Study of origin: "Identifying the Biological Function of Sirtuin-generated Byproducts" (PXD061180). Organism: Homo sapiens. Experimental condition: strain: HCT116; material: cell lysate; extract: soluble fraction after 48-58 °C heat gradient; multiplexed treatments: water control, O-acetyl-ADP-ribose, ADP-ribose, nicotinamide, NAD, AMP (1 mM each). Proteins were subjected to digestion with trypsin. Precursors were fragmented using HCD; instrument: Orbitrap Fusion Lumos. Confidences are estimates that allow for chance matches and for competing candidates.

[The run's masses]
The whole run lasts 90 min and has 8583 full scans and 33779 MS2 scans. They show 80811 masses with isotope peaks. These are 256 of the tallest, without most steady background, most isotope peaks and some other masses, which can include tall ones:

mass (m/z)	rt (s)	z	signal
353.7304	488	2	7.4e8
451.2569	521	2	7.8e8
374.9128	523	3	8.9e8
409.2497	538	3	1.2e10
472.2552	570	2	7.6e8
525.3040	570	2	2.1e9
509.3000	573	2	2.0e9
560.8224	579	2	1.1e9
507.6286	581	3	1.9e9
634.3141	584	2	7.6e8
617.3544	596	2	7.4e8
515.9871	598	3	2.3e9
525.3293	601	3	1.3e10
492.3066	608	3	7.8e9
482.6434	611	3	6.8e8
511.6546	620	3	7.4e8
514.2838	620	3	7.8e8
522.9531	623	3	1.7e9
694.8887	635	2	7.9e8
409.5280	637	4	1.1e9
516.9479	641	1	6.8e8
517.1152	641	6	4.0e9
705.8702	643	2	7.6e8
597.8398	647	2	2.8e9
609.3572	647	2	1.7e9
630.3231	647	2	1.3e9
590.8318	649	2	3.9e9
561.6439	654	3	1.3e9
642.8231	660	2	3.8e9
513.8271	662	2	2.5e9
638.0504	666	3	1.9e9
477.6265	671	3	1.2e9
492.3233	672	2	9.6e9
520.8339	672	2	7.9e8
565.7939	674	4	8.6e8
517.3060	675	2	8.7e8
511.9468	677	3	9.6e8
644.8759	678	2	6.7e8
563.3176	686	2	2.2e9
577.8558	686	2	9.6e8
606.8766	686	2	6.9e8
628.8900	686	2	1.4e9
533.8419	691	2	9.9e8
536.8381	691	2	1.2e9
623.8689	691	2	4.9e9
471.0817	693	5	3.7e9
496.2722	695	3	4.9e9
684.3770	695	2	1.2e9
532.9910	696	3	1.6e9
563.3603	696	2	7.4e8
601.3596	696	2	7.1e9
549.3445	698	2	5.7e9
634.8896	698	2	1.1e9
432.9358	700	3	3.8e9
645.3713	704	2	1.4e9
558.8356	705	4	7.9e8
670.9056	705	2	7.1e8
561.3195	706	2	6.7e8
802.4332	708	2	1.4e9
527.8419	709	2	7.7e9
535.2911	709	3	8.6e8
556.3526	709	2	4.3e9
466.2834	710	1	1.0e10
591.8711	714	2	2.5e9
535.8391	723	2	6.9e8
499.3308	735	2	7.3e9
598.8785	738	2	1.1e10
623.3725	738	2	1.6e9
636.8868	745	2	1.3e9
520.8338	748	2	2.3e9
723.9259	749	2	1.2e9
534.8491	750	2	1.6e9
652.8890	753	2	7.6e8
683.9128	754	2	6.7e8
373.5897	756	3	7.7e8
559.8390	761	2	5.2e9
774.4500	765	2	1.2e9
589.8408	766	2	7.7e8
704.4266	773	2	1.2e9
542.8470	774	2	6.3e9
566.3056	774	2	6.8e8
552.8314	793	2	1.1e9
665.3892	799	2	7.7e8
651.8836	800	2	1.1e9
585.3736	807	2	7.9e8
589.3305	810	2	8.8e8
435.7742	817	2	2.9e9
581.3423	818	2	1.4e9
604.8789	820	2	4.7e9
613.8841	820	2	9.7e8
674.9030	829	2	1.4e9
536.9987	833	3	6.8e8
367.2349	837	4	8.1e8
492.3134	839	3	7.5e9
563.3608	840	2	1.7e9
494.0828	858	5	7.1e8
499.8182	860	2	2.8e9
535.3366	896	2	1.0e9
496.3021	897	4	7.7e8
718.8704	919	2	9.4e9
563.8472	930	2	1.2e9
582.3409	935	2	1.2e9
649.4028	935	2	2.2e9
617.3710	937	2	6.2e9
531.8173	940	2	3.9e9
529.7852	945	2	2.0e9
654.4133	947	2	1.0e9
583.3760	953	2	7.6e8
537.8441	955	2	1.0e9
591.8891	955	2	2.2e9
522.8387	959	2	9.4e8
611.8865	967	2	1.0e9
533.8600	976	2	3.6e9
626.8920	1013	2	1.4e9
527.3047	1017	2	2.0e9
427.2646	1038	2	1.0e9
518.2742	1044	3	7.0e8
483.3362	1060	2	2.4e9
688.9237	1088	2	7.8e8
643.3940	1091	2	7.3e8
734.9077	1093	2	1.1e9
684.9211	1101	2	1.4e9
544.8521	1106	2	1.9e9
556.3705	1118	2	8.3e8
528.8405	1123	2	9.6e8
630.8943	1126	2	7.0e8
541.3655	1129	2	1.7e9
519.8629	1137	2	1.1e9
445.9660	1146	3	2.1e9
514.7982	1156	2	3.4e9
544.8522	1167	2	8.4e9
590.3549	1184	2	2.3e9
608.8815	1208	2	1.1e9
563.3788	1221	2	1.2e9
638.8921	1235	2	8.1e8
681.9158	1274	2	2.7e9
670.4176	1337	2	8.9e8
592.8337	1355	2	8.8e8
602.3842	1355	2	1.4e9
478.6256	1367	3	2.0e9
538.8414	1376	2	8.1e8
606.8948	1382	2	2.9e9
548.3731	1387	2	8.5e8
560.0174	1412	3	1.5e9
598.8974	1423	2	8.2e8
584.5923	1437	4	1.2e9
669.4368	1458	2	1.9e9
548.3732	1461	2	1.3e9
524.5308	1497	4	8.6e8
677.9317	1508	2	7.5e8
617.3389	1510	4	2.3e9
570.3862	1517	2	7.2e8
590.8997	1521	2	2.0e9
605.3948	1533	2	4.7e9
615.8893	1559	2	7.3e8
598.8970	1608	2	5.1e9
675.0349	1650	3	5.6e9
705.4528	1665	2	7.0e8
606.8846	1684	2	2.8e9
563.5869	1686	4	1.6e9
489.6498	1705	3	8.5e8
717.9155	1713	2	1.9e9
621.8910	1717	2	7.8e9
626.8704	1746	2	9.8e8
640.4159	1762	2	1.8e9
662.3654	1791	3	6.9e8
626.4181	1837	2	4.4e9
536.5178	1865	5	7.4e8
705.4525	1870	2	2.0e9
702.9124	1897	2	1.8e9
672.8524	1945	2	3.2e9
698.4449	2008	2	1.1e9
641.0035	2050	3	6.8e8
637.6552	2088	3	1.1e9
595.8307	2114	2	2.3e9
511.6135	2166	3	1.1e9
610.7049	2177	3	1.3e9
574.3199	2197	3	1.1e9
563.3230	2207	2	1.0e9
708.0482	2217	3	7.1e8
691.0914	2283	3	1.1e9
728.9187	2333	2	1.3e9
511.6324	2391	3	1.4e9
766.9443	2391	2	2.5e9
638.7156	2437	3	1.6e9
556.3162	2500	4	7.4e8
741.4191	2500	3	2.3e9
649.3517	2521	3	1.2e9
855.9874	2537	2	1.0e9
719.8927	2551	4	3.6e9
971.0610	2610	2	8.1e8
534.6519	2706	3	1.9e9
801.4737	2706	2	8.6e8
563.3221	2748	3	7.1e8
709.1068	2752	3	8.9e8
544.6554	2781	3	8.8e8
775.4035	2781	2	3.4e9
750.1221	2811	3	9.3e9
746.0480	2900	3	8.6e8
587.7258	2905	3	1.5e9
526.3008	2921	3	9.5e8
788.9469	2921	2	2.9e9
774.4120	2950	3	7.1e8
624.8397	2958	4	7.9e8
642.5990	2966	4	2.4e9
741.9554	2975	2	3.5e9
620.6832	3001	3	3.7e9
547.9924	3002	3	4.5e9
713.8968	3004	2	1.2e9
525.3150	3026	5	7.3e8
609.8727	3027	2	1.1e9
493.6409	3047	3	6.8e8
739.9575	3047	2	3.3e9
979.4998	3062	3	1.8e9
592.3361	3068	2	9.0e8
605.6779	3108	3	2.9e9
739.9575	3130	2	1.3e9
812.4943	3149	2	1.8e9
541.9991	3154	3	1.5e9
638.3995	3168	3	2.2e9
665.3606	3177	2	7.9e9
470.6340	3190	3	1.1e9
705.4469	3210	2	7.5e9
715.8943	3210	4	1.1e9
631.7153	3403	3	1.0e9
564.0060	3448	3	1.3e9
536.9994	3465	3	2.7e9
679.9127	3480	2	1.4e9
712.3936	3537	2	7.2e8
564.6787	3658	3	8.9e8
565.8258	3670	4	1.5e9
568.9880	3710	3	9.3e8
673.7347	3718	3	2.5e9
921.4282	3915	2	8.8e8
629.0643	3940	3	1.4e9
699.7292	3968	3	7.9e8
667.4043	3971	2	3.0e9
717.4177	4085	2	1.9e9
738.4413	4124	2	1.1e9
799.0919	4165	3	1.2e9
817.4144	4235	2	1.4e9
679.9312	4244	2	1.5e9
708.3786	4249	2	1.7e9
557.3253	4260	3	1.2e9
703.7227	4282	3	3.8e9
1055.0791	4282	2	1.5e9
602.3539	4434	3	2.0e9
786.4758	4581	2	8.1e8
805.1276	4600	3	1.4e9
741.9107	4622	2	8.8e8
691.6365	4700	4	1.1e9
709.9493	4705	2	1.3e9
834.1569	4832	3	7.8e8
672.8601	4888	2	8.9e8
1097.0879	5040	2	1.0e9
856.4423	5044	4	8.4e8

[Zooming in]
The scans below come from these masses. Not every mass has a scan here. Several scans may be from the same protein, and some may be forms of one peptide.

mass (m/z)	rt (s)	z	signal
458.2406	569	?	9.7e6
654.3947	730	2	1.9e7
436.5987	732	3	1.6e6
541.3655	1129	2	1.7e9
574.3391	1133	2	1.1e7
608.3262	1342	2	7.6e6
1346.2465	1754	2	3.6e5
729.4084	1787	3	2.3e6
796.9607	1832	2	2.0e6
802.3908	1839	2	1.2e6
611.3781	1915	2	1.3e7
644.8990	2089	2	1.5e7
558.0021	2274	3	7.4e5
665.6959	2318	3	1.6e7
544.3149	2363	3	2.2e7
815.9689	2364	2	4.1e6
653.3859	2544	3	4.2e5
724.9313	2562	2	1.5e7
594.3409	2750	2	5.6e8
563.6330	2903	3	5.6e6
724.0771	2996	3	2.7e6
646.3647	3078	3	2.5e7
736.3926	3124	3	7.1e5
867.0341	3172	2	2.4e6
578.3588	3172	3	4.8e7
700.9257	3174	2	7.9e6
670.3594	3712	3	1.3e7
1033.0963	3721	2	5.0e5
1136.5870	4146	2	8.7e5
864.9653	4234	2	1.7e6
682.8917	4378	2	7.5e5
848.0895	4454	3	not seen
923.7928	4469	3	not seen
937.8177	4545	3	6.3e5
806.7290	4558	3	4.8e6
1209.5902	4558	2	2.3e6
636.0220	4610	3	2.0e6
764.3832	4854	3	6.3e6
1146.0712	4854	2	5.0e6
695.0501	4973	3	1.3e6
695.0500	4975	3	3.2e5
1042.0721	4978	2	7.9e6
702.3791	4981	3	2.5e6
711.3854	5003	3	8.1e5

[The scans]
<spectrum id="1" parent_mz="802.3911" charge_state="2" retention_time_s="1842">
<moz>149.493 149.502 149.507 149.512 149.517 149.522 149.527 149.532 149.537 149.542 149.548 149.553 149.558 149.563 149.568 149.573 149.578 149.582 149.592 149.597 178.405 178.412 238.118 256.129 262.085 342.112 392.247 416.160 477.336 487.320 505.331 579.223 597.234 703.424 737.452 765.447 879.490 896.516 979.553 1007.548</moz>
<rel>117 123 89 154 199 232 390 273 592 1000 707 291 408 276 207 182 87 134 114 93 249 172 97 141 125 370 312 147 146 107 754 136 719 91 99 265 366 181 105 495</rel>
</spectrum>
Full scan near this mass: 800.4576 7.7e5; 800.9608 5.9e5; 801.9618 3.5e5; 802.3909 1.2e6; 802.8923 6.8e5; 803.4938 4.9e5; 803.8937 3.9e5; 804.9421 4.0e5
Rank 1: [TMTpro]-SLPYNQPGTC[Carbamidomethyl]Y
Assignment confidence: 0.99
From: Coatomer subunit gamma-1 (COPG1, Q9Y678)
Explained peaks: internal PGT-H2O 238.12, internal PGT 256.13, y2 342.11, b1 392.25, internal PGTC[Carbamidomethyl] 416.16, a2 477.34, b2-H2O 487.32, b2 505.33, y5-H2O 579.22, y5 597.23, a4 737.45, b4 765.45, b5 879.49, a6 979.55, b6 1007.55

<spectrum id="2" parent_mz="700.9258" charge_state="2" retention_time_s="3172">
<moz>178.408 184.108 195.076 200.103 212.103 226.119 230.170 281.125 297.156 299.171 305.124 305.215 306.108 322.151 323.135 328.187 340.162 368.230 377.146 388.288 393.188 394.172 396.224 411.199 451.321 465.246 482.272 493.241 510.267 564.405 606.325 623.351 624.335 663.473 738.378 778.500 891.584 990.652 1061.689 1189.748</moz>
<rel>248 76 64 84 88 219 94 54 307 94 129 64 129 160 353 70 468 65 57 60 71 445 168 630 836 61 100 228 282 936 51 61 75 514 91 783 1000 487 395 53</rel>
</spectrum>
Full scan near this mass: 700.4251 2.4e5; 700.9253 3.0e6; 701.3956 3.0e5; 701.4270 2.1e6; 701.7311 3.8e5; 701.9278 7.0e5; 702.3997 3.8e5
Rank 1: NPQAVLDVLK[TMTpro]
Assignment confidence: 0.99
From: Serine/threonine-protein kinase PAK 2 (PAK2, Q13177) (or a close relative)
Explained peaks: a2 184.11, b2-NH3 195.08, internal QA 200.10, b2 212.10, internal PQ 226.12, internal PQA 297.16, internal QAV 299.17, tag ion 305.22, b3-H2O 322.15, b3-NH3 323.14, internal VLD 328.19, b3 340.16, b4-H2O 393.19, b4-NH3 394.17, internal PQAV 396.22, b4 411.20, y1 451.32, a5 482.27, b5-NH3 493.24, b5 510.27, y2 564.41, b6-NH3 606.33, b6 623.35, internal PQAVLD 624.34, y3 663.47, b7 738.38, y4 778.50, y5 891.58, y6 990.65, y7 1061.69, y8 1189.75

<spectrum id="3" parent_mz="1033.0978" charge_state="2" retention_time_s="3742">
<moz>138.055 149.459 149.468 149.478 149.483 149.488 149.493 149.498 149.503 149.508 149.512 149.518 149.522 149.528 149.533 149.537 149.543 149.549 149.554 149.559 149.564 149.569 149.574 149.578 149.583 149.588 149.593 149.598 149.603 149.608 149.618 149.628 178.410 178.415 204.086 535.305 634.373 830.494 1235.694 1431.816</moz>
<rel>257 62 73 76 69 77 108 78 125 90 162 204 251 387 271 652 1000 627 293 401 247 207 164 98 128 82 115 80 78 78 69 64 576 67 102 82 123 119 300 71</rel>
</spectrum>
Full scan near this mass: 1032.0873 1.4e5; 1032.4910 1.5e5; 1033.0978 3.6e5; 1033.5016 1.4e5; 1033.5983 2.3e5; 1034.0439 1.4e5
Rank 1: [TMTpro]-ETVPVPPEGVASFK[TMTpro]
Assignment confidence: 0.60
From: E3 ubiquitin-protein ligase TRIM56 (TRIM56, Q9BRZ2), if the peptide is right
Explained peaks: b2 535.31, b3 634.37, b5 830.49, y9 1235.69, y11 1431.82

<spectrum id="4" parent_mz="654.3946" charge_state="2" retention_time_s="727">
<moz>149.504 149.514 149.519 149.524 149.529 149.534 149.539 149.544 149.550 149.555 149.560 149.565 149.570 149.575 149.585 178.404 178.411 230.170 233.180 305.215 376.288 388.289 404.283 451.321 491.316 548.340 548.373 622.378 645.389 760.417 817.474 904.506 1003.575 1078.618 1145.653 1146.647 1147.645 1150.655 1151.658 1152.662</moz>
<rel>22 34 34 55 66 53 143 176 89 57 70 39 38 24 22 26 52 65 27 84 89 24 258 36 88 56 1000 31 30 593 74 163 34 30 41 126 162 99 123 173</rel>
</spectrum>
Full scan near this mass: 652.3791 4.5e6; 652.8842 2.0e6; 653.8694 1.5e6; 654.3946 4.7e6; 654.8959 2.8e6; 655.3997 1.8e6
Rank 1: [TMTpro]-VSGPDPK[TMTpro]
Assignment confidence: 0.99
From: Ubiquitin-like modifier-activating enzyme 1 (UBA1, P22314)
Explained peaks: tag ion 305.22, a1 376.29, b1 404.28, y1 451.32, b2 491.32, b3 548.34, y2 548.37, b4 645.39, b5 760.42, y5 817.47, y6 904.51

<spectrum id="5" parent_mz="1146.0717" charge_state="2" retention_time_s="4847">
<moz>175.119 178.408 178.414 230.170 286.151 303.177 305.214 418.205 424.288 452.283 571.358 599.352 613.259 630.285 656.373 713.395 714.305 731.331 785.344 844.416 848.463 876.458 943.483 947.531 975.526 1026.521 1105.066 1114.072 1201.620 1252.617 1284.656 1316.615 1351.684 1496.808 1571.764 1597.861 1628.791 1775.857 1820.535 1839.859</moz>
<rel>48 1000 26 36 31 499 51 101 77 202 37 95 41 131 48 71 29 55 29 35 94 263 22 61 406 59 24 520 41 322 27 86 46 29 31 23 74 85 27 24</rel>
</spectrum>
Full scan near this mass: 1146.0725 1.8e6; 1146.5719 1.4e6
Rank 1: [TMTpro]-FFGGYVPEM[Oxidation]VLTPDDQR
Assignment confidence: 0.99
From: Methionine--tRNA ligase, cytoplasmic (MARS1, P56192)
Explained peaks: y1 175.12, y2-NH3 286.15, y2 303.18, tag ion 305.21, y3 418.21, a1 424.29, b1 452.28, a2 571.36, b2 599.35, y5-NH3 613.26, y5 630.29, b3 656.37, b4 713.40, y6-NH3 714.31, y6 731.33, y7 844.42, a5 848.46, b5 876.46, y8 943.48, a6 947.53, b6 975.53, y9-CH4SO 1026.52, prec-CH4SO²⁺ 1114.07, b8 1201.62, y11-CH4SO 1252.62, b9-CH4SO 1284.66, y11 1316.62, y12-CH4SO 1351.68, b11-CH4SO 1496.81, y14-CH4SO 1571.76, b12-CH4SO 1597.86, y15-CH4SO 1628.79, y16-CH4SO 1775.86, y16 1839.86

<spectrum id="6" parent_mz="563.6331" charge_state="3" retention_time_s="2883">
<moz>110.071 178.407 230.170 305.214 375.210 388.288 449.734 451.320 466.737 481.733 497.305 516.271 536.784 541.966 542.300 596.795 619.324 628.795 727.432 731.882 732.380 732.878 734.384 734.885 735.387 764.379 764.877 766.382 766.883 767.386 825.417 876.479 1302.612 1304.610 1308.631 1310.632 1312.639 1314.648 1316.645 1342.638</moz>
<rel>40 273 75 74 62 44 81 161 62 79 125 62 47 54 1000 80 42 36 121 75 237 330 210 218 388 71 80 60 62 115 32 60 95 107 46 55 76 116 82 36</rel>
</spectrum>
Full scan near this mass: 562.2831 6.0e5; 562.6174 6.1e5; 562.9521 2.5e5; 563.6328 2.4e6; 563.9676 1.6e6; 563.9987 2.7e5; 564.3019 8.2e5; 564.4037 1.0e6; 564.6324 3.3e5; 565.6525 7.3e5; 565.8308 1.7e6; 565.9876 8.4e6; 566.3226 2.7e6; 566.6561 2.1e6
Rank 1: [TMTpro]-M[Oxidation]YPIDFEK[TMTpro] + a sodium ion in place of a proton (+21.982 Da) (site open)
Assignment confidence: 0.40
From: Ubiquitin-like modifier-activating enzyme 1 (UBA1, P22314), if the peptide is right
Explained peaks: tag ion 305.21, y1 451.32, prec-CH4SO³⁺ 542.30, y7²⁺ 619.32, y3 727.43

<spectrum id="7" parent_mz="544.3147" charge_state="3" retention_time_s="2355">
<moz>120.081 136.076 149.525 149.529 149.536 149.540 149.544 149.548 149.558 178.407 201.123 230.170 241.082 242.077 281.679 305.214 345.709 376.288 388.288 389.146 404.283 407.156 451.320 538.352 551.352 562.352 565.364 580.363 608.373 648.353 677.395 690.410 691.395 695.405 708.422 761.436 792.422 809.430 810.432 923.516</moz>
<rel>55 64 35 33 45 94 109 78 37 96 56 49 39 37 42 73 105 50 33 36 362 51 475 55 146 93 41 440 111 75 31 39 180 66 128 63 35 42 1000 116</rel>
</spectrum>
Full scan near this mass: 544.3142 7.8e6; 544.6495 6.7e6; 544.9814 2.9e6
Rank 1: [TMTpro]-VFGSDLQEK[TMTpro]
Assignment confidence: 0.99
From: Ubiquitin-like modifier-activating enzyme 1 (UBA1, P22314)
Explained peaks: immonium F 120.08, y2-H2O²⁺ 281.68, tag ion 305.21, y3-H2O²⁺ 345.71, a1 376.29, b1 404.28, internal FGSD 407.16, y1 451.32, b2 551.35, y2-H2O 562.35, y2 580.36, b3 608.37, b4-H2O 677.40, y3-H2O 690.41, y3-NH3 691.40, b4 695.41, y3 708.42, b5-H2O 792.42, b5 810.43, b6 923.52

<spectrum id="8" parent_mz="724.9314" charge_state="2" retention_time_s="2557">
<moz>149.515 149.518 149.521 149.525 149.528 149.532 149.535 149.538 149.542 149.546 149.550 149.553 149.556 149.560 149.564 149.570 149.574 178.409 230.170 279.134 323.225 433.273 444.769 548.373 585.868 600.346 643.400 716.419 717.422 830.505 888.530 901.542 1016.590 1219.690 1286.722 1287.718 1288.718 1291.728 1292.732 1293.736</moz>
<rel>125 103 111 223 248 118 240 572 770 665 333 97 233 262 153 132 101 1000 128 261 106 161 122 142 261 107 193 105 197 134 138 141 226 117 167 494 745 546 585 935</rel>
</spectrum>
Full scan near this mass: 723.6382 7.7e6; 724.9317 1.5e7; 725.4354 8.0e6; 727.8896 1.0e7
Rank 1: [TMTpro]-QQGVLALRPY
Assignment confidence: 0.99
From: Methionine--tRNA ligase, cytoplasmic (MARS1, P56192)
Explained peaks: y2 279.13, b1 433.27, y8²⁺ 444.77, b8²⁺ 585.87, b3-H2O 600.35, prec-NH3²⁺ 716.42, b4 717.42, b5 830.51, y8 888.53, b6 901.54, y9 1016.59

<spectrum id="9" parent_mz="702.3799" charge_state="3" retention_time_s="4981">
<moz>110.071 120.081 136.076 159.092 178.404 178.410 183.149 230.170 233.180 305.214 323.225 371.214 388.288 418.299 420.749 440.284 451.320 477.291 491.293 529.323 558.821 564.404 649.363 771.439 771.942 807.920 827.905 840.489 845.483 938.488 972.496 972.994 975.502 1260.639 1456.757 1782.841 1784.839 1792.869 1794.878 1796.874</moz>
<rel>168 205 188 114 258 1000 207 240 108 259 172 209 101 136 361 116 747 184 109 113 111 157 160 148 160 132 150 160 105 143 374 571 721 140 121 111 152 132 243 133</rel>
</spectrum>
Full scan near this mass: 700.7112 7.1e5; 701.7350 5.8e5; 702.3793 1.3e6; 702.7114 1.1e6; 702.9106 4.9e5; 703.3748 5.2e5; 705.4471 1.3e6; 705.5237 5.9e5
Rank 1: unassigned

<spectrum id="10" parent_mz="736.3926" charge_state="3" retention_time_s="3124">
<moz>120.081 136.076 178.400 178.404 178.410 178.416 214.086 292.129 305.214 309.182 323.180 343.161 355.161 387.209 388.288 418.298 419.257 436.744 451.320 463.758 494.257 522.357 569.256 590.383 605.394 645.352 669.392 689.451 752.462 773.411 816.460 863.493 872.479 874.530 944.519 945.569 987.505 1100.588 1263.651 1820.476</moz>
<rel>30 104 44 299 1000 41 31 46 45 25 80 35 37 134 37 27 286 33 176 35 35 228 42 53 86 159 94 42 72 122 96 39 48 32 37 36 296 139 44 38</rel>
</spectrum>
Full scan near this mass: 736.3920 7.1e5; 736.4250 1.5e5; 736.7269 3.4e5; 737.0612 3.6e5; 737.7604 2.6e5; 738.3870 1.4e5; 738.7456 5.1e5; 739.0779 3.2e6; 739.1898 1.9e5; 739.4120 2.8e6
Rank 1: [TMTpro]-NPEQVDLYQFM[Oxidation]AK[TMTpro]
Assignment confidence: 0.99
From: Methionine--tRNA ligase, cytoplasmic (MARS1, P56192)
Explained peaks: immonium F 120.08, immonium Y 136.08, internal YQ 292.13, tag ion 305.21, internal QVD 343.16, internal PEQ 355.16, b1 419.26, y1 451.32, y2 522.36, internal PEQVD 569.26, y3-CH4SO 605.39, b3 645.35, y3 669.39, y4-CH4SO 752.46, b4 773.41, y4 816.46, b5 872.48, y5 944.52, b6 987.51, b7 1100.59, b8 1263.65

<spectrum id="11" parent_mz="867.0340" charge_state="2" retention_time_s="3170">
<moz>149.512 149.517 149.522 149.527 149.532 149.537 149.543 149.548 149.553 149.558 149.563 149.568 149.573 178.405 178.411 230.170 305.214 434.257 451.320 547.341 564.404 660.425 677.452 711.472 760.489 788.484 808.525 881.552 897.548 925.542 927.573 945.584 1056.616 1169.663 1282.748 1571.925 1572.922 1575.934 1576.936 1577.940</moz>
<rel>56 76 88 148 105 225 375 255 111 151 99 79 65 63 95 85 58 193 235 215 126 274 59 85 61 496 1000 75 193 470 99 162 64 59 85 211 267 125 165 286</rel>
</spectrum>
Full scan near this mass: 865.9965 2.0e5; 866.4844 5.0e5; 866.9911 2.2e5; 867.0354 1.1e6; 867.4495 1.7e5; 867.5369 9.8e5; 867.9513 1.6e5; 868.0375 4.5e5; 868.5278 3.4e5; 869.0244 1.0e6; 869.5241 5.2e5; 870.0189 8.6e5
Rank 1: [TMTpro]-ELLQHPFLK[TMTpro]
Assignment confidence: 0.99
From: Serine/threonine-protein kinase PAK 2 (PAK2, Q13177) (or a close relative)
Explained peaks: tag ion 305.21, b1 434.26, y1 451.32, b2 547.34, y2 564.40, b3 660.43, y3 711.47, a4 760.49, b4 788.48, y4 808.53, a5 897.55, b5 925.54, y5 945.58, y6-NH3 1056.62, b7 1169.66, b8 1282.75

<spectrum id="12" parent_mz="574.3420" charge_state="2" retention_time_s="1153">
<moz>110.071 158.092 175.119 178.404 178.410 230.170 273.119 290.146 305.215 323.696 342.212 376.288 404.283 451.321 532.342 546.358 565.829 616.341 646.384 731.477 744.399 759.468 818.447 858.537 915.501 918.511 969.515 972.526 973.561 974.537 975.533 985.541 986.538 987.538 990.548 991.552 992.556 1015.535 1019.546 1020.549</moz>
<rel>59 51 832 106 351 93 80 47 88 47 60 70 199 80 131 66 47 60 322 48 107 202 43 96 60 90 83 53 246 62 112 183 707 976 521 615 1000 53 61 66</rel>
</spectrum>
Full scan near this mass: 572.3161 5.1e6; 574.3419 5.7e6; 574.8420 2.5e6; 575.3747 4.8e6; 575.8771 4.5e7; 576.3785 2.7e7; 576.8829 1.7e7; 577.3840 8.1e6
Rank 1: [TMTpro]-VQNLVDR
Assignment confidence: 0.99
From: tRNA N(3)-cytidine methyltransferase METTL2A (METTL2A, Q96IZ6) (or a close relative)
Explained peaks: y1-NH3 158.09, y1 175.12, y2-NH3 273.12, y2 290.15, tag ion 305.22, a1 376.29, b1 404.28, b2 532.34, prec-NH3²⁺ 565.83, y5 616.34, b3 646.38, a4 731.48, y6 744.40, b4 759.47, b5 858.54, b6 973.56

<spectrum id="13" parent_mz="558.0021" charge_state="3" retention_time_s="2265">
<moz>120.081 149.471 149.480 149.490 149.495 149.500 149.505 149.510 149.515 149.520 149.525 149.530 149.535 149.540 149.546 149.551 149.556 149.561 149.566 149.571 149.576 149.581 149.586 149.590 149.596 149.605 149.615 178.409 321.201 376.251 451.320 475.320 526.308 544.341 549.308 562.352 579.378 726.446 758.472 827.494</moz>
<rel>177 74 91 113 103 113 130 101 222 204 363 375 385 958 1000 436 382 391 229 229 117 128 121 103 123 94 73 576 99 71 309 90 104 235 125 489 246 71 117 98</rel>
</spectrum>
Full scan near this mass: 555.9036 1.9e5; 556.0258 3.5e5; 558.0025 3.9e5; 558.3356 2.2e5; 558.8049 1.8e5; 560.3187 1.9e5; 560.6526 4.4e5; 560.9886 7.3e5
Rank 1: [TMTpro]-AVSPVSTFQK[TMTpro]
Assignment confidence: 0.99
From: Ubiquitin carboxyl-terminal hydrolase 24 (USP24, Q9UPU5)
Explained peaks: immonium F 120.08, b1 376.25, y1 451.32, b2 475.32, b3-H2O 544.34, b3 562.35, y2 579.38, y3 726.45, b5 758.47, y4 827.49

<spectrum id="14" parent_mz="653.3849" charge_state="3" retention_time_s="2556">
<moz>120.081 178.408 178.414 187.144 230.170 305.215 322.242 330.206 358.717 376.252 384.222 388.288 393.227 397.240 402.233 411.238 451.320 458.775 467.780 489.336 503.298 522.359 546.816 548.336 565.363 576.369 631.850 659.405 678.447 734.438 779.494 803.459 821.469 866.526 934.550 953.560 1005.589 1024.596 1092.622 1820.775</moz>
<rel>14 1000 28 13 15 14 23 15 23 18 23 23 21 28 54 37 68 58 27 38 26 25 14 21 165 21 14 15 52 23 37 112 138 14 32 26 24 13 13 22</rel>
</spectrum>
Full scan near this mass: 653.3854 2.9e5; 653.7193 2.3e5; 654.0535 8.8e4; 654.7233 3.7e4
Rank 1: [TMTpro]-AISTGSLASSTLNK[TMTpro]
Assignment confidence: 0.99
From: Tyrosine-protein phosphatase non-receptor type 13 (PTPN13, Q12923)
Explained peaks: tag ion 305.22, b1 376.25, y1 451.32, b2 489.34, y2-NH3 548.34, y2 565.36, b3 576.37, b4-H2O 659.41, y3 678.45, b5 734.44, y4 779.49, b6-H2O 803.46, b6 821.47, y5 866.53, b7 934.55, y6 953.56, b8 1005.59, y7 1024.60, b9 1092.62

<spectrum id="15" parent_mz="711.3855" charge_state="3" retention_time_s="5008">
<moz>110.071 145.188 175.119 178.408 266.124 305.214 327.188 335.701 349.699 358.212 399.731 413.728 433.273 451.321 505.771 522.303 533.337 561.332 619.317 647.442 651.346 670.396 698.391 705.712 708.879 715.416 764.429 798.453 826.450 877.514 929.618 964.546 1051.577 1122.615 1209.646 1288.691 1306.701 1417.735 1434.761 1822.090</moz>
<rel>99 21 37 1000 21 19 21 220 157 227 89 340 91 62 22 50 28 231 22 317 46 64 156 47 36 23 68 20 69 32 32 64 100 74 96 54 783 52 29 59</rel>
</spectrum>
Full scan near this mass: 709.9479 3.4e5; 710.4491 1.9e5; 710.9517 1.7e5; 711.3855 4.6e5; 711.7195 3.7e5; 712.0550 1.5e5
Rank 1: [TMTpro]-QQHQPSASSILESLFR
Assignment confidence: 0.99
From: Ubiquitin carboxyl-terminal hydrolase 24 (USP24, Q9UPU5)
Explained peaks: immonium H 110.07, y1 175.12, internal QH 266.12, tag ion 305.21, b3²⁺ 349.70, b4²⁺ 413.73, b1 433.27, b6²⁺ 505.77, y4 522.30, a2 533.34, b2 561.33, b9-H2O²⁺ 619.32, y5 651.35, a3 670.40, b3 698.39, prec-NH3³⁺ 705.71, y13-H2O²⁺ 708.88, y6 764.43, a4 798.45, b4 826.45, y7 877.51, y8 964.55, y9 1051.58, y10 1122.62, y11 1209.65, y12-H2O 1288.69, y12 1306.70, y13-NH3 1417.74, y13 1434.76

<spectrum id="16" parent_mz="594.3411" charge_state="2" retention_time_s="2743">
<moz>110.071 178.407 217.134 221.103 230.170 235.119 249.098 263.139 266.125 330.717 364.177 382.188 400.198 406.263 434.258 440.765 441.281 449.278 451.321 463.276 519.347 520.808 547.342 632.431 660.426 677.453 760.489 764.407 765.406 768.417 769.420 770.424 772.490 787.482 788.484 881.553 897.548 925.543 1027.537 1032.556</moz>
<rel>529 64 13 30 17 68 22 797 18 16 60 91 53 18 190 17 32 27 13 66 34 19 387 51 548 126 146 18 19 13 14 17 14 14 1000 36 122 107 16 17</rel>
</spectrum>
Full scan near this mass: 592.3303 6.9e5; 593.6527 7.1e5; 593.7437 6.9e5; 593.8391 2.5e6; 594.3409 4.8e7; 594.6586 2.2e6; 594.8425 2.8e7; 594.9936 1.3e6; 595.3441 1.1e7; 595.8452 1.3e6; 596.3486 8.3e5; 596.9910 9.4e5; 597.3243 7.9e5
Against scan 11, this peptide measures about 545.39 Da lighter. Shared peaks include that scan's b1, b2, b3, b4 and b5. Shifted by that mass: scan 11's y4 to 263.14 (y2 here), y5 to 400.20 (y3 here).
Rank 1: [TMTpro]-ELLQHPF
Assignment confidence: 0.90
From: Serine/threonine-protein kinase PAK 2 (PAK2, Q13177) (or a close relative)
Explained peaks: immonium H 110.07, internal HP 235.12, y2 263.14, internal QH 266.13, y3-H2O 382.19, y3 400.20, a1 406.26, b1 434.26, b5²⁺ 463.28, a2 519.35, b2 547.34, a3 632.43, b3 660.43, a4 760.49, b4 788.48, a5 897.55, b5 925.54

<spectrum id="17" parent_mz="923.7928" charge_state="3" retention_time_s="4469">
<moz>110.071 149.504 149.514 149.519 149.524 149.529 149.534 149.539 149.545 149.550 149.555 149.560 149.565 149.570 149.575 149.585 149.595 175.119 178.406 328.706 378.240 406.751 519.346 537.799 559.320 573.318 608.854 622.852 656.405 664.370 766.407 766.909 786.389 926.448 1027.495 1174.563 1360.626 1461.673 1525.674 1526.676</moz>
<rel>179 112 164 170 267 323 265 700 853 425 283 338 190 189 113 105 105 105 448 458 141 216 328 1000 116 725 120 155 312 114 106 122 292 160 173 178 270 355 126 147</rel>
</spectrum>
Rank 1: [TMTpro]-TIHVGFDAVTGEFTGM[Oxidation]PEQWAR
Assignment confidence: 0.90
From: Serine/threonine-protein kinase PAK 2 (PAK2, Q13177) (or a close relative)
Explained peaks: immonium H 110.07, y1 175.12, b3²⁺ 328.71, b4²⁺ 378.24, b5²⁺ 406.75, b2 519.35, b7²⁺ 537.80, b8²⁺ 573.32, b9²⁺ 622.85, b3 656.41, b10-H2O²⁺ 664.37, b12²⁺ 766.41, b12²⁺ 13C 766.91, y6 786.39, y8-CH4SO 926.45, y9-CH4SO 1027.50, y10-CH4SO 1174.56, y12-CH4SO 1360.63, y13-CH4SO 1461.67, y13 1525.67, y13 13C 1526.68

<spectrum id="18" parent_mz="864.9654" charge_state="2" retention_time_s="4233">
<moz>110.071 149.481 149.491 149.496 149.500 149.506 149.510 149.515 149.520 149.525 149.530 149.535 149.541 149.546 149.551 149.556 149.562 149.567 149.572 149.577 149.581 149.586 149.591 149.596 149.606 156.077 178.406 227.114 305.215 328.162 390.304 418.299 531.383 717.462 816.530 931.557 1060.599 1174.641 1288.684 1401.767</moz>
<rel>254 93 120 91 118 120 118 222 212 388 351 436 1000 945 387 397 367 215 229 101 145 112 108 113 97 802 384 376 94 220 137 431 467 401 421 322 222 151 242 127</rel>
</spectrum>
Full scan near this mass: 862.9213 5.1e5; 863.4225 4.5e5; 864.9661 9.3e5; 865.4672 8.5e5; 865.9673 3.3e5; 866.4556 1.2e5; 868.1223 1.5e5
Rank 1: [TMTpro]-ILWVDENNLTAH
Assignment confidence: 0.99
From: Alkyldihydroxyacetonephosphate synthase, peroxisomal (AGPS, O00116)
Explained peaks: immonium H 110.07, y1 156.08, y2 227.11, tag ion 305.22, y3 328.16, a1 390.30, b1 418.30, b2 531.38, b3 717.46, b4 816.53, b5 931.56, b6 1060.60, b7 1174.64, b8 1288.68, b9 1401.77

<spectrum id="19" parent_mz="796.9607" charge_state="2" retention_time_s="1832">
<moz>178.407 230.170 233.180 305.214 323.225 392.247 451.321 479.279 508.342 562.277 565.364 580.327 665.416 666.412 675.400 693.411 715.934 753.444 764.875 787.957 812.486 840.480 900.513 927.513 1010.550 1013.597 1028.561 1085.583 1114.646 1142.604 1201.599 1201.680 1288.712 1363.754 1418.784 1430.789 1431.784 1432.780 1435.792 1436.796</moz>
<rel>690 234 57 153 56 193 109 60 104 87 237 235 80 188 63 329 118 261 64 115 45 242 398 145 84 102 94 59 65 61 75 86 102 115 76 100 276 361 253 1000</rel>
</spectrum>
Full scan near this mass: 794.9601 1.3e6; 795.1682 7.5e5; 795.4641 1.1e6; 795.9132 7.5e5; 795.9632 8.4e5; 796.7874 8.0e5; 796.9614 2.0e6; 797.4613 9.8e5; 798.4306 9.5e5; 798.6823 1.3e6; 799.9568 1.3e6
Rank 1: [TMTpro]-SSTIFSTGGK[TMTpro]
Assignment confidence: 0.99
From: Serine/threonine-protein kinase PAK 2 (PAK2, Q13177)
Explained peaks: tag ion 305.21, b1 392.25, y1 451.32, b2 479.28, y2 508.34, y3 565.36, b3 580.33, a4 665.42, y4 666.41, b4-H2O 675.40, b4 693.41, y5 753.44, prec-H2O²⁺ 787.96, a5 812.49, b5 840.48, y6 900.51, b6 927.51, b7-H2O 1010.55, y7 1013.60, b7 1028.56, b8 1085.58, y8 1114.65, b9 1142.60, y9 1201.68

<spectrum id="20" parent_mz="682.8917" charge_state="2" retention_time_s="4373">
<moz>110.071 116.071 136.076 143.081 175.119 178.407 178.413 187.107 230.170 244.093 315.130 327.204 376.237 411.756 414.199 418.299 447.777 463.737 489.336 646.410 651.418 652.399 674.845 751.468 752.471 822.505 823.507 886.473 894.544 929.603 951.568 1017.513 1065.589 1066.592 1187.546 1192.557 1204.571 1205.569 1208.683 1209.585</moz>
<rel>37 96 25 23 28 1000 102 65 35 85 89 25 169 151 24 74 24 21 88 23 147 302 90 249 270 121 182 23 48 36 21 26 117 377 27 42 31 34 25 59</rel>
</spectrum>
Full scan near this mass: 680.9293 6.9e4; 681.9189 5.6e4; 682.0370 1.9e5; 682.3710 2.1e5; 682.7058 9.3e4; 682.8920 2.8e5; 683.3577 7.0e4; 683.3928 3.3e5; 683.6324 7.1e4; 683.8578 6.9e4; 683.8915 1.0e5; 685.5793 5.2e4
Rank 1: [TMTpro]-LAYVAAGDLAP
Assignment confidence: 0.99
From: Ubiquitin-like modifier-activating enzyme 1 (UBA1, P22314)
Explained peaks: y1 116.07, immonium Y 136.08, y2 187.11, internal AGD 244.09, internal AAGD 315.13, b1 418.30, b2 489.34, b3 652.40, b4 751.47, b5 822.51, b8 1065.59

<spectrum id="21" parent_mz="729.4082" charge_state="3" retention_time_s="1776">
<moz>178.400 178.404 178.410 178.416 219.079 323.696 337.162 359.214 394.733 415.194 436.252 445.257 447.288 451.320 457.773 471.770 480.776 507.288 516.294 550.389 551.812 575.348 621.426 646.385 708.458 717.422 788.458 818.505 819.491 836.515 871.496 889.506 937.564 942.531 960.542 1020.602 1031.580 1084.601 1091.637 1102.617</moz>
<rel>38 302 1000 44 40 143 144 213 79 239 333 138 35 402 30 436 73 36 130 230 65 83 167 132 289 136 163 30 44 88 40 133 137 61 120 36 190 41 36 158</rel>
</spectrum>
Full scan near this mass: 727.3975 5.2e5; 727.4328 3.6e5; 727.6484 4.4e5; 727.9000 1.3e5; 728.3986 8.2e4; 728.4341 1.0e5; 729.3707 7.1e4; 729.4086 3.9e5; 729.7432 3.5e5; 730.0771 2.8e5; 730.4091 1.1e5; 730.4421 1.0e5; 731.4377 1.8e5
Rank 1: [TMTpro]-AAQAAATAAAM[Oxidation]TQSAVK[TMTpro]
Assignment confidence: 0.99
From: Muscleblind-like protein 1 (MBNL1, Q9NR56)
Explained peaks: internal AM[Oxidation] 219.08, b2 447.29, y1 451.32, y2 550.39, b3 575.35, y3 621.43, b4 646.39, y4 708.46, b5 717.42, b6 788.46, y5-H2O 818.51, y5-NH3 819.49, y5 836.52, b7-H2O 871.50, b7 889.51, y6 937.56, b8-H2O 942.53, b8 960.54, y7-CH4SO 1020.60, b9 1031.58, y7 1084.60, y8-CH4SO 1091.64, b10 1102.62

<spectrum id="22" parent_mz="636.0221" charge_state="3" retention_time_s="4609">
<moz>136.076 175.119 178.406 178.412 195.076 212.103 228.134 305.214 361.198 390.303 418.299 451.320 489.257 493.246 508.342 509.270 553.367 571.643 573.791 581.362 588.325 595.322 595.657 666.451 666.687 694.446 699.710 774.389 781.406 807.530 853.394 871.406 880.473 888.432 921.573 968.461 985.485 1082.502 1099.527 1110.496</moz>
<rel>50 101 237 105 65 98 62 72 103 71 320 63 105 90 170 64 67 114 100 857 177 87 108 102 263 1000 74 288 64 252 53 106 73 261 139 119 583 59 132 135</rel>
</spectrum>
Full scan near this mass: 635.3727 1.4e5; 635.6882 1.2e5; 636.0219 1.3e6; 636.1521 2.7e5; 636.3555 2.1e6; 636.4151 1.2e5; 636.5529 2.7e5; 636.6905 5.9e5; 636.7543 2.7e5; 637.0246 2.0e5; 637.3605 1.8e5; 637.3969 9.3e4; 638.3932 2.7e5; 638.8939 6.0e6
Rank 1: [TMTpro]-LYLINPNGEVQWR
Assignment confidence: 0.99
From: E3 ubiquitin-protein ligase TRIM56 (TRIM56, Q9BRZ2)
Explained peaks: immonium Y 136.08, y1 175.12, internal NP 212.10, internal IN 228.13, tag ion 305.21, y2 361.20, a1 390.30, b1 418.30, y3 489.26, y8²⁺ 493.25, a2 553.37, b2 581.36, y4 588.33, a3 666.45, b3 694.45, y6 774.39, b4 807.53, y7-NH3 871.41, y7 888.43, b5 921.57, y8-NH3 968.46, y8 985.49, y9-NH3 1082.50, y9 1099.53

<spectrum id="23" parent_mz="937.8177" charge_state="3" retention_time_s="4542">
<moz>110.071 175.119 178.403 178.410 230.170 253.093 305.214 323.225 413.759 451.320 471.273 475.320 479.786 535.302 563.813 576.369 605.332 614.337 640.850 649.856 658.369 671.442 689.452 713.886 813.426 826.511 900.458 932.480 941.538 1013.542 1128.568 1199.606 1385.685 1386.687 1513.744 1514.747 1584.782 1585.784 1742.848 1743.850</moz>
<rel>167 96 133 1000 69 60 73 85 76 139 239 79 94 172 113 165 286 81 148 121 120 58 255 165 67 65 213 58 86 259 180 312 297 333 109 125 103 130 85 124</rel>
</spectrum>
Rank 1: [TMTpro]-AVTLHDQGTAQWADLSSQFYLR
Assignment confidence: 0.99
From: Ubiquitin-like modifier-activating enzyme 1 (UBA1, P22314)
Explained peaks: immonium H 110.07, y1 175.12, internal HD 253.09, tag ion 305.21, b5²⁺ 413.76, b6²⁺ 471.27, b2 475.32, b7²⁺ 535.30, b8²⁺ 563.81, b3 576.37, b9-H2O²⁺ 605.33, b9²⁺ 614.34, b10-H2O²⁺ 640.85, b10²⁺ 649.86, b4-H2O 671.44, b4 689.45, b11²⁺ 713.89, y6 813.43, b5 826.51, y7 900.46, b6 941.54, y8 1013.54, y9 1128.57, y10 1199.61, y11 1385.69, y11 13C 1386.69, y12 1513.74, y12 13C 1514.75, y13 1584.78, y13 13C 1585.78, y15 1742.85, y15 13C 1743.85

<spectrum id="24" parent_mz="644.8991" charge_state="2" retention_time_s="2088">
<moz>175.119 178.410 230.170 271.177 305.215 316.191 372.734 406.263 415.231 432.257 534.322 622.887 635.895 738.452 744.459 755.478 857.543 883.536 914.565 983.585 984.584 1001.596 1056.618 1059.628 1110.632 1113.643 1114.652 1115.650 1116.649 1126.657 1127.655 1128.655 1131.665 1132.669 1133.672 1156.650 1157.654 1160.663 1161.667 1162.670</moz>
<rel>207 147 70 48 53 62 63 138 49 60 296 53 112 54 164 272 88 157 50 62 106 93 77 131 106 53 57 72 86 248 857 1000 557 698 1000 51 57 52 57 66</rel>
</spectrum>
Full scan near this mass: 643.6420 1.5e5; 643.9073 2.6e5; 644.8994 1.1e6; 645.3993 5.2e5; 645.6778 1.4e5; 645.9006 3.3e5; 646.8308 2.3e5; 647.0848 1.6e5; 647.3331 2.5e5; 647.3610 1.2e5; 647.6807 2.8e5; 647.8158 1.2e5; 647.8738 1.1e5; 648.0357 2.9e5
Rank 1: [TMTpro]-TQPLLGSIR
Assignment confidence: 0.99
From: Disintegrin and metalloproteinase domain-containing protein 15 (ADAM15, Q13444)
Explained peaks: y1 175.12, y2-NH3 271.18, tag ion 305.22, b1 406.26, y4-NH3 415.23, y4 432.26, b2 534.32, prec-H2O²⁺ 635.90, y7-NH3 738.45, b4 744.46, y7 755.48, b5 857.54, y8 883.54, b6 914.57, b7-H2O 983.59, b7 1001.60

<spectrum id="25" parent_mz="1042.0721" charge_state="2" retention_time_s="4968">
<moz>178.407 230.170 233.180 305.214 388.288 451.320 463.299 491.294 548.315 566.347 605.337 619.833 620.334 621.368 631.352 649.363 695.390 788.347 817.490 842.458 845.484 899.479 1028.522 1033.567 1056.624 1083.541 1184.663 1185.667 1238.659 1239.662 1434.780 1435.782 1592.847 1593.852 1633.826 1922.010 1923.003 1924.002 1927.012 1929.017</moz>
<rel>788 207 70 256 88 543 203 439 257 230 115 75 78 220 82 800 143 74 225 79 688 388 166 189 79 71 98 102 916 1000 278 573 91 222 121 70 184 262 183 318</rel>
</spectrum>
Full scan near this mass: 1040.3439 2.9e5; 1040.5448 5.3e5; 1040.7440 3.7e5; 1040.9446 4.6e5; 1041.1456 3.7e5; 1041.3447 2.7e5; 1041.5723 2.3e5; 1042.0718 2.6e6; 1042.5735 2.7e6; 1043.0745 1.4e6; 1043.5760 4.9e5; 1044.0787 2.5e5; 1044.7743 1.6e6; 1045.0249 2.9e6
Rank 1: [TMTpro]-WGTPVPLEGFEDK[TMTpro]
Assignment confidence: 0.99
From: Methionine--tRNA ligase, cytoplasmic (MARS1, P56192)
Explained peaks: tag ion 305.21, y1 451.32, a1 463.30, b1 491.29, b2 548.32, y2 566.35, y8²⁺ 619.83, y8²⁺ 13C 620.33, a3 621.37, b3-H2O 631.35, b3 649.36, y3 695.39, a5 817.49, y4 842.46, b5 845.48, y5 899.48, y6 1028.52, prec-NH3²⁺ 1033.57, b8 1184.66, b8 13C 1185.67, y8 1238.66, y8 13C 1239.66, y10 1434.78, y12 1592.85

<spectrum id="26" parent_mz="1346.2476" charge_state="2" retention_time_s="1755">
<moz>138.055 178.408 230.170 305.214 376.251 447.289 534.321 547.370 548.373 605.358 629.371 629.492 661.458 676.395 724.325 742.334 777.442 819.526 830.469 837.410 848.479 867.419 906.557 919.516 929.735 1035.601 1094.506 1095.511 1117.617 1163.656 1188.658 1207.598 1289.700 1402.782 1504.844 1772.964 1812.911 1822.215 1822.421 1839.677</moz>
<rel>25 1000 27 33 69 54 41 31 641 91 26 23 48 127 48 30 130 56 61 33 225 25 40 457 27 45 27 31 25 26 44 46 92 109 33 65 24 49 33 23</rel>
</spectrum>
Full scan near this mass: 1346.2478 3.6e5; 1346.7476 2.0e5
Rank 1: [TMTpro]-AASAATAAPTATPAAQESGTIPK[TMTpro]
Assignment confidence: 0.99
From: Alkyldihydroxyacetonephosphate synthase, peroxisomal (AGPS, O00116)
Explained peaks: tag ion 305.21, b1 376.25, b2 447.29, b3 534.32, y2 548.37, b4 605.36, y3 661.46, b5 676.40, b6 777.44, y5 819.53, b7-H2O 830.47, b7 848.48, y6 906.56, b8 919.52, y7 1035.60, b10 1117.62, y8 1163.66, b11 1188.66, b12 1289.70, y11 1402.78, y15 1772.96

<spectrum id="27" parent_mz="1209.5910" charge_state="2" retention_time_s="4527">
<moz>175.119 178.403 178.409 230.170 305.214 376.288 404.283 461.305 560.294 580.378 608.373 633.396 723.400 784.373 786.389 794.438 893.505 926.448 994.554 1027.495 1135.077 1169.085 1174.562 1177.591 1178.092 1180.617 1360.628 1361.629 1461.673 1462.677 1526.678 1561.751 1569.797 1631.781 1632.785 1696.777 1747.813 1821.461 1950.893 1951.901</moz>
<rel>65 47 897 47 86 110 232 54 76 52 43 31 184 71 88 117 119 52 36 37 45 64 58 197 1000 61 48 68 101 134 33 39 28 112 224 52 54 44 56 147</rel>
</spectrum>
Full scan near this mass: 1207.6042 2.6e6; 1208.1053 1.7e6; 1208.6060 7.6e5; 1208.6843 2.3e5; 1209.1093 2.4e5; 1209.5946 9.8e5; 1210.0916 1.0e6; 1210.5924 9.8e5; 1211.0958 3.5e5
Rank 1: [TMTpro]-VGFDAVTGEFTGM[Oxidation]PEQWAR
Assignment confidence: 0.99
From: Serine/threonine-protein kinase PAK 2 (PAK2, Q13177) (or a close relative)
Explained peaks: y1 175.12, tag ion 305.21, a1 376.29, b1 404.28, b2 461.31, y4 560.29, a3 580.38, b3 608.37, b4 723.40, y6 786.39, b5 794.44, b6 893.51, y8-CH4SO 926.45, b7 994.55, y9-CH4SO 1027.50, y10-CH4SO 1174.56, prec-CH4SO²⁺ 1177.59, b9 1180.62, y12-CH4SO 1360.63, y12-CH4SO 13C 1361.63, y13-CH4SO 1461.67, y13-CH4SO 13C 1462.68, y15-CH4SO 1631.78, b13 1632.79, y18-CH4SO 1950.89

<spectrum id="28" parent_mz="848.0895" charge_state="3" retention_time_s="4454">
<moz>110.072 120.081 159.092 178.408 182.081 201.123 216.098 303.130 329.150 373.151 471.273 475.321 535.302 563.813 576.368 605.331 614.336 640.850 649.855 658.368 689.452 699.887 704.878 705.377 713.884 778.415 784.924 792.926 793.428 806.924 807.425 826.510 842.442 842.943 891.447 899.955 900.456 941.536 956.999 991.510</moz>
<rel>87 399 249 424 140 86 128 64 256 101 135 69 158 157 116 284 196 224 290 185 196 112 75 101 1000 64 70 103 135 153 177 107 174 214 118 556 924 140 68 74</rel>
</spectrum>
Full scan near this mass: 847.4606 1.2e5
Against scan 23, this peptide measures about 269.18 Da lighter. Recurring here: that scan's b5, b6, b6²⁺, b7²⁺, b8²⁺, b9²⁺, b10²⁺ and b11²⁺.
Rank 1: [TMTpro]-AVTLHDQGTAQWADLSSQFY
Assignment confidence: 0.99
From: Ubiquitin-like modifier-activating enzyme 1 (UBA1, P22314)
Explained peaks: immonium H 110.07, immonium F 120.08, immonium W 159.09, y1 182.08, internal VT 201.12, internal SQ 216.10, internal SSQ 303.13, y2 329.15, internal WAD 373.15, b6²⁺ 471.27, b2 475.32, b7²⁺ 535.30, b8²⁺ 563.81, b3 576.37, b9-H2O²⁺ 605.33, b9²⁺ 614.34, b10-H2O²⁺ 640.85, b10²⁺ 649.86, b4 689.45, b11-H2O²⁺ 704.88, b11-NH3²⁺ 705.38, b11²⁺ 713.88, b12²⁺ 806.92, b12²⁺ 13C 807.43, b5 826.51, b13²⁺ 842.44, b13²⁺ 13C 842.94, b14-NH3²⁺ 891.45, b14²⁺ 899.96, b14²⁺ 13C 900.46, b6 941.54, b16-NH3²⁺ 991.51

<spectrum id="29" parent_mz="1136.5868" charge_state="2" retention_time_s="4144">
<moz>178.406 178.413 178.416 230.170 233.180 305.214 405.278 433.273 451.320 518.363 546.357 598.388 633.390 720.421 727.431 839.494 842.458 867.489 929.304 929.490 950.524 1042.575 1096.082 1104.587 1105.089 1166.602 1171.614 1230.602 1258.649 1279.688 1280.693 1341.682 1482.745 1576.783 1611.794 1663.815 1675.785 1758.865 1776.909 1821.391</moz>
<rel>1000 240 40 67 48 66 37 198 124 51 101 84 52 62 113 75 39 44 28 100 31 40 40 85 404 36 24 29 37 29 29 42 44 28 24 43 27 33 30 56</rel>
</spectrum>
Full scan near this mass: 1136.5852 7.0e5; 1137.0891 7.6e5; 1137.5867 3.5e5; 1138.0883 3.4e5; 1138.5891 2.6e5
Rank 1: [TMTpro]-QISSFM[Oxidation]SEISDEFK[TMTpro]
Assignment confidence: 0.99
From: Coatomer subunit gamma-1 (COPG1, Q9Y678)
Explained peaks: tag ion 305.21, a1 405.28, b1 433.27, y1 451.32, a2 518.36, b2 546.36, y2 598.39, b3 633.39, b4 720.42, y3 727.43, a5 839.49, y4 842.46, b5 867.49, y5 929.49, b6-CH4SO 950.52, y6 1042.58, prec-CH4SO²⁺ 1104.59, b8-CH4SO 1166.60, y7 1171.61, b8 1230.60, y8 1258.65, b9-CH4SO 1279.69, b9-CH4SO 13C 1280.69, y9-CH4SO 1341.68

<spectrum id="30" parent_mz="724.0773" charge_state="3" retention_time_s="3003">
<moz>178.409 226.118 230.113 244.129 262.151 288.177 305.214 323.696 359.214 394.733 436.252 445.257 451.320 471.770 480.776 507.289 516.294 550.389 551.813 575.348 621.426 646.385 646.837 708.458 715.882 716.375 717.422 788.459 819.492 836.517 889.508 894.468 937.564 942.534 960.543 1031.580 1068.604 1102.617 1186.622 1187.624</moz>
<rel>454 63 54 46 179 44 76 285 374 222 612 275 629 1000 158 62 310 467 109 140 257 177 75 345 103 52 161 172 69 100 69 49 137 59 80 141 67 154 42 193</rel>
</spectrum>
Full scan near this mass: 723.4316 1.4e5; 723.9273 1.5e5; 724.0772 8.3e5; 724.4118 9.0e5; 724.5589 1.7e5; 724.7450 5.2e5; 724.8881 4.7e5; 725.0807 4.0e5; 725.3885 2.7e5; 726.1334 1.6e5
Against scan 21, the neutral mass is about 15.99 Da lighter. Recurring here: scan 21's b9, b10, y1, y2, y3, y4, y5 and y6. Shifted by that mass: that scan's y7 to 1068.60.
Rank 1: [TMTpro]-AAQAAATAAAMTQSAVK[TMTpro]
Assignment confidence: 0.99
From: Muscleblind-like protein 1 (MBNL1, Q9NR56)
Explained peaks: internal AAT-H2O 226.12, internal AAT 244.13, tag ion 305.21, y1 451.32, y2 550.39, b3 575.35, y3 621.43, b4 646.39, y4 708.46, b5 717.42, b6 788.46, y5-NH3 819.49, y5 836.52, b7 889.51, y6 937.56, b8-H2O 942.53, b8 960.54, b9 1031.58, y7 1068.60, b10 1102.62

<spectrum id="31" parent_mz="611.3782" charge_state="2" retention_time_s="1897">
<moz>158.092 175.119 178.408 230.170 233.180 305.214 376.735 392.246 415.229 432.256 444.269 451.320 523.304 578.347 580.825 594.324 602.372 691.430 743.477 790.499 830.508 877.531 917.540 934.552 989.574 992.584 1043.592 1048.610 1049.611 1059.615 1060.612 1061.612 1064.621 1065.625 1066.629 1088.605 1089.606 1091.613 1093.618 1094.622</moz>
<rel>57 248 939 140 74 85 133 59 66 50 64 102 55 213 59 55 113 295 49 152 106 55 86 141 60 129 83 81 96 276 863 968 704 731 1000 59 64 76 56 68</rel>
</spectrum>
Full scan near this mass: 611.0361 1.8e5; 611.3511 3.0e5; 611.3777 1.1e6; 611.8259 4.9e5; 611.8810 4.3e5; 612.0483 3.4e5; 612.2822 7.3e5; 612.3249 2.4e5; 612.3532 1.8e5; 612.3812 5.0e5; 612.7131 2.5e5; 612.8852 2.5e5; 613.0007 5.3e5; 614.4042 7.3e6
Rank 1: [TMTpro]-SSVLVSGLR
Assignment confidence: 0.99
From: Ubiquitin-like modifier-activating enzyme 1 (UBA1, P22314)
Explained peaks: y1-NH3 158.09, y1 175.12, tag ion 305.21, b1 392.25, y4-NH3 415.23, y4 432.26, b3 578.35, prec-H2O²⁺ 602.37, b4 691.43, y7 743.48, b5 790.50, y8 830.51, b6 877.53, b7 934.55

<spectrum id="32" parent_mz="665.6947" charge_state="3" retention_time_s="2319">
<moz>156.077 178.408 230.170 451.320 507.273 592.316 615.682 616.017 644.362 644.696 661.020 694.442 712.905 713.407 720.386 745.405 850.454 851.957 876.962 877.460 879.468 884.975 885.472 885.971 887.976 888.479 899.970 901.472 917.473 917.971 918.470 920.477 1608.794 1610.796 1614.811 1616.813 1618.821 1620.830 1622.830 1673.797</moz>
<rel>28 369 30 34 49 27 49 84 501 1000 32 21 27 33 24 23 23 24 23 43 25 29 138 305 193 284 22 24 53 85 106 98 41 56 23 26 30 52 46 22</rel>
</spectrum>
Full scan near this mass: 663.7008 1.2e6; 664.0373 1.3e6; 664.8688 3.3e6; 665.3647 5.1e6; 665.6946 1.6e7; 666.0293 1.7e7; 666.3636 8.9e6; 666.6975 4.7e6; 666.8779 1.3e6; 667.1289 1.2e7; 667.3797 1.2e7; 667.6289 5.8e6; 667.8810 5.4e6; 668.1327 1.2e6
Rank 1: [TMTpro]-SDNVLLGM[Oxidation]EGSVK[TMTpro] + a sodium ion in place of a proton (+21.982 Da) (site open)
Assignment confidence: 0.30
From: Serine/threonine-protein kinase PAK 2 (PAK2, Q13177), if the peptide is right
Explained peaks: y1 451.32, b2 507.27, prec-CH4SO³⁺ 644.36, prec-CH4SO³⁺ 13C 644.70, y4 694.44, b4 720.39

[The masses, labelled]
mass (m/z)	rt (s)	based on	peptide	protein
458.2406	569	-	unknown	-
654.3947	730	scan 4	[TMTpro]-VSGPDPK[TMTpro]	UBA1
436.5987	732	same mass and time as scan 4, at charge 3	[TMTpro]-VSGPDPK[TMTpro]	UBA1
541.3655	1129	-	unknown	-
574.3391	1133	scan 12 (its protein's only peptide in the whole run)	[TMTpro]-VQNLVDR	METTL2A (or a close relative) (rests on one peptide)
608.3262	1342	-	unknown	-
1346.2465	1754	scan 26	[TMTpro]-AASAATAAPTATPAAQESGTIPK[TMTpro]	AGPS
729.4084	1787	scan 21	[TMTpro]-AAQAAATAAAM[Oxidation]TQSAVK[TMTpro]	MBNL1
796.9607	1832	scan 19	[TMTpro]-SSTIFSTGGK[TMTpro]	PAK2
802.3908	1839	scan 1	[TMTpro]-SLPYNQPGTC[Carbamidomethyl]Y	COPG1
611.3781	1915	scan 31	[TMTpro]-SSVLVSGLR	UBA1
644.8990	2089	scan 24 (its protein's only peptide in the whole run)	[TMTpro]-TQPLLGSIR	ADAM15 (rests on one peptide)
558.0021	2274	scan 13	[TMTpro]-AVSPVSTFQK[TMTpro]	USP24
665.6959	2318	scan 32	[TMTpro]-SDNVLLGM[Oxidation]EGSVK[TMTpro] with a sodium ion in place of a proton (+21.982 Da) (unlocalised) (only a guess)	PAK2, if the peptide is right
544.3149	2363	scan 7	[TMTpro]-VFGSDLQEK[TMTpro]	UBA1
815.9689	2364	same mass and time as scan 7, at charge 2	[TMTpro]-VFGSDLQEK[TMTpro]	UBA1
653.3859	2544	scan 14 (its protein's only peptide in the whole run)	[TMTpro]-AISTGSLASSTLNK[TMTpro]	PTPN13 (rests on one peptide)
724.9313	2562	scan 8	[TMTpro]-QQGVLALRPY	MARS1
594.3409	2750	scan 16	[TMTpro]-ELLQHPF	PAK2 (or a close relative)
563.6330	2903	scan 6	[TMTpro]-M[Oxidation]YPIDFEK[TMTpro] with a sodium ion in place of a proton (+21.982 Da); the site is not settled (only a guess)	UBA1, if the peptide is right
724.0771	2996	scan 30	[TMTpro]-AAQAAATAAAMTQSAVK[TMTpro]	MBNL1
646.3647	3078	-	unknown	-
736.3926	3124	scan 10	[TMTpro]-NPEQVDLYQFM[Oxidation]AK[TMTpro]	MARS1
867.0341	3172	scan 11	[TMTpro]-ELLQHPFLK[TMTpro]	PAK2 (or a close relative)
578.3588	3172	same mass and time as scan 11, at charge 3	[TMTpro]-ELLQHPFLK[TMTpro]	PAK2 (or a close relative)
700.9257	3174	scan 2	NPQAVLDVLK[TMTpro]	PAK2 (or a close relative)
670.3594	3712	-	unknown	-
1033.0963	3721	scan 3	[TMTpro]-ETVPVPPEGVASFK[TMTpro] (uncertain)	TRIM56, if the peptide is right
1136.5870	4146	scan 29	[TMTpro]-QISSFM[Oxidation]SEISDEFK[TMTpro]	COPG1
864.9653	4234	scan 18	[TMTpro]-ILWVDENNLTAH	AGPS
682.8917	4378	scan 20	[TMTpro]-LAYVAAGDLAP	UBA1
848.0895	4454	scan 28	[TMTpro]-AVTLHDQGTAQWADLSSQFY	UBA1
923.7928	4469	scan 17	[TMTpro]-TIHVGFDAVTGEFTGM[Oxidation]PEQWAR	PAK2 (or a close relative)
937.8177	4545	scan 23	[TMTpro]-AVTLHDQGTAQWADLSSQFYLR	UBA1
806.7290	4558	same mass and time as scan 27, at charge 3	[TMTpro]-VGFDAVTGEFTGM[Oxidation]PEQWAR	PAK2 (or a close relative)
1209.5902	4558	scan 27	[TMTpro]-VGFDAVTGEFTGM[Oxidation]PEQWAR	PAK2 (or a close relative)
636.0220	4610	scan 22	[TMTpro]-LYLINPNGEVQWR	TRIM56
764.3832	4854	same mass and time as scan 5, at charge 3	[TMTpro]-FFGGYVPEM[Oxidation]VLTPDDQR	MARS1
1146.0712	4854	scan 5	[TMTpro]-FFGGYVPEM[Oxidation]VLTPDDQR	MARS1
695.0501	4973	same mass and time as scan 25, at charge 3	[TMTpro]-WGTPVPLEGFEDK[TMTpro]	MARS1
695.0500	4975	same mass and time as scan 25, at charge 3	[TMTpro]-WGTPVPLEGFEDK[TMTpro]	MARS1
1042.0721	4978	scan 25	[TMTpro]-WGTPVPLEGFEDK[TMTpro]	MARS1
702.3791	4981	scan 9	unknown	-
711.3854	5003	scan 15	[TMTpro]-QQHQPSASSILESLFR	USP24

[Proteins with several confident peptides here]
- Scans 1 and 29: 2 peptides of Coatomer subunit gamma-1 (COPG1, Q9Y678). These scans cover residues 363-376 and 697-707 of its 874 residues.
- Scans 2, 11, 16, 17, 19 and 27: 6 peptides of Serine/threonine-protein kinase PAK 2 (PAK2, Q13177). These scans cover residues 19-28, 83-104, 119-128 and 493-501 of its 524 residues. 5 of the peptides could also come from a close relative. Scan 32 may belong here too.
- Scans 4, 7, 20, 23, 28 and 31: 6 peptides of Ubiquitin-like modifier-activating enzyme 1 (UBA1, P22314). These scans cover residues 12-18, 73-81, 98-119, 386-396 and 457-465 of its 1058 residues. Scan 6 may belong here too.
- Scans 5, 8, 10 and 25: 4 peptides of Methionine--tRNA ligase, cytoplasmic (MARS1, P56192). These scans cover residues 192-201, 501-513, 542-554 and 664-680 of its 900 residues.
- Scans 13 and 15: 2 peptides of Ubiquitin carboxyl-terminal hydrolase 24 (USP24, Q9UPU5). These scans cover residues 266-275 and 1148-1163 of its 2620 residues.
- Scans 18 and 26: 2 peptides of Alkyldihydroxyacetonephosphate synthase, peroxisomal (AGPS, O00116). These scans cover residues 63-85 and 266-277 of its 658 residues.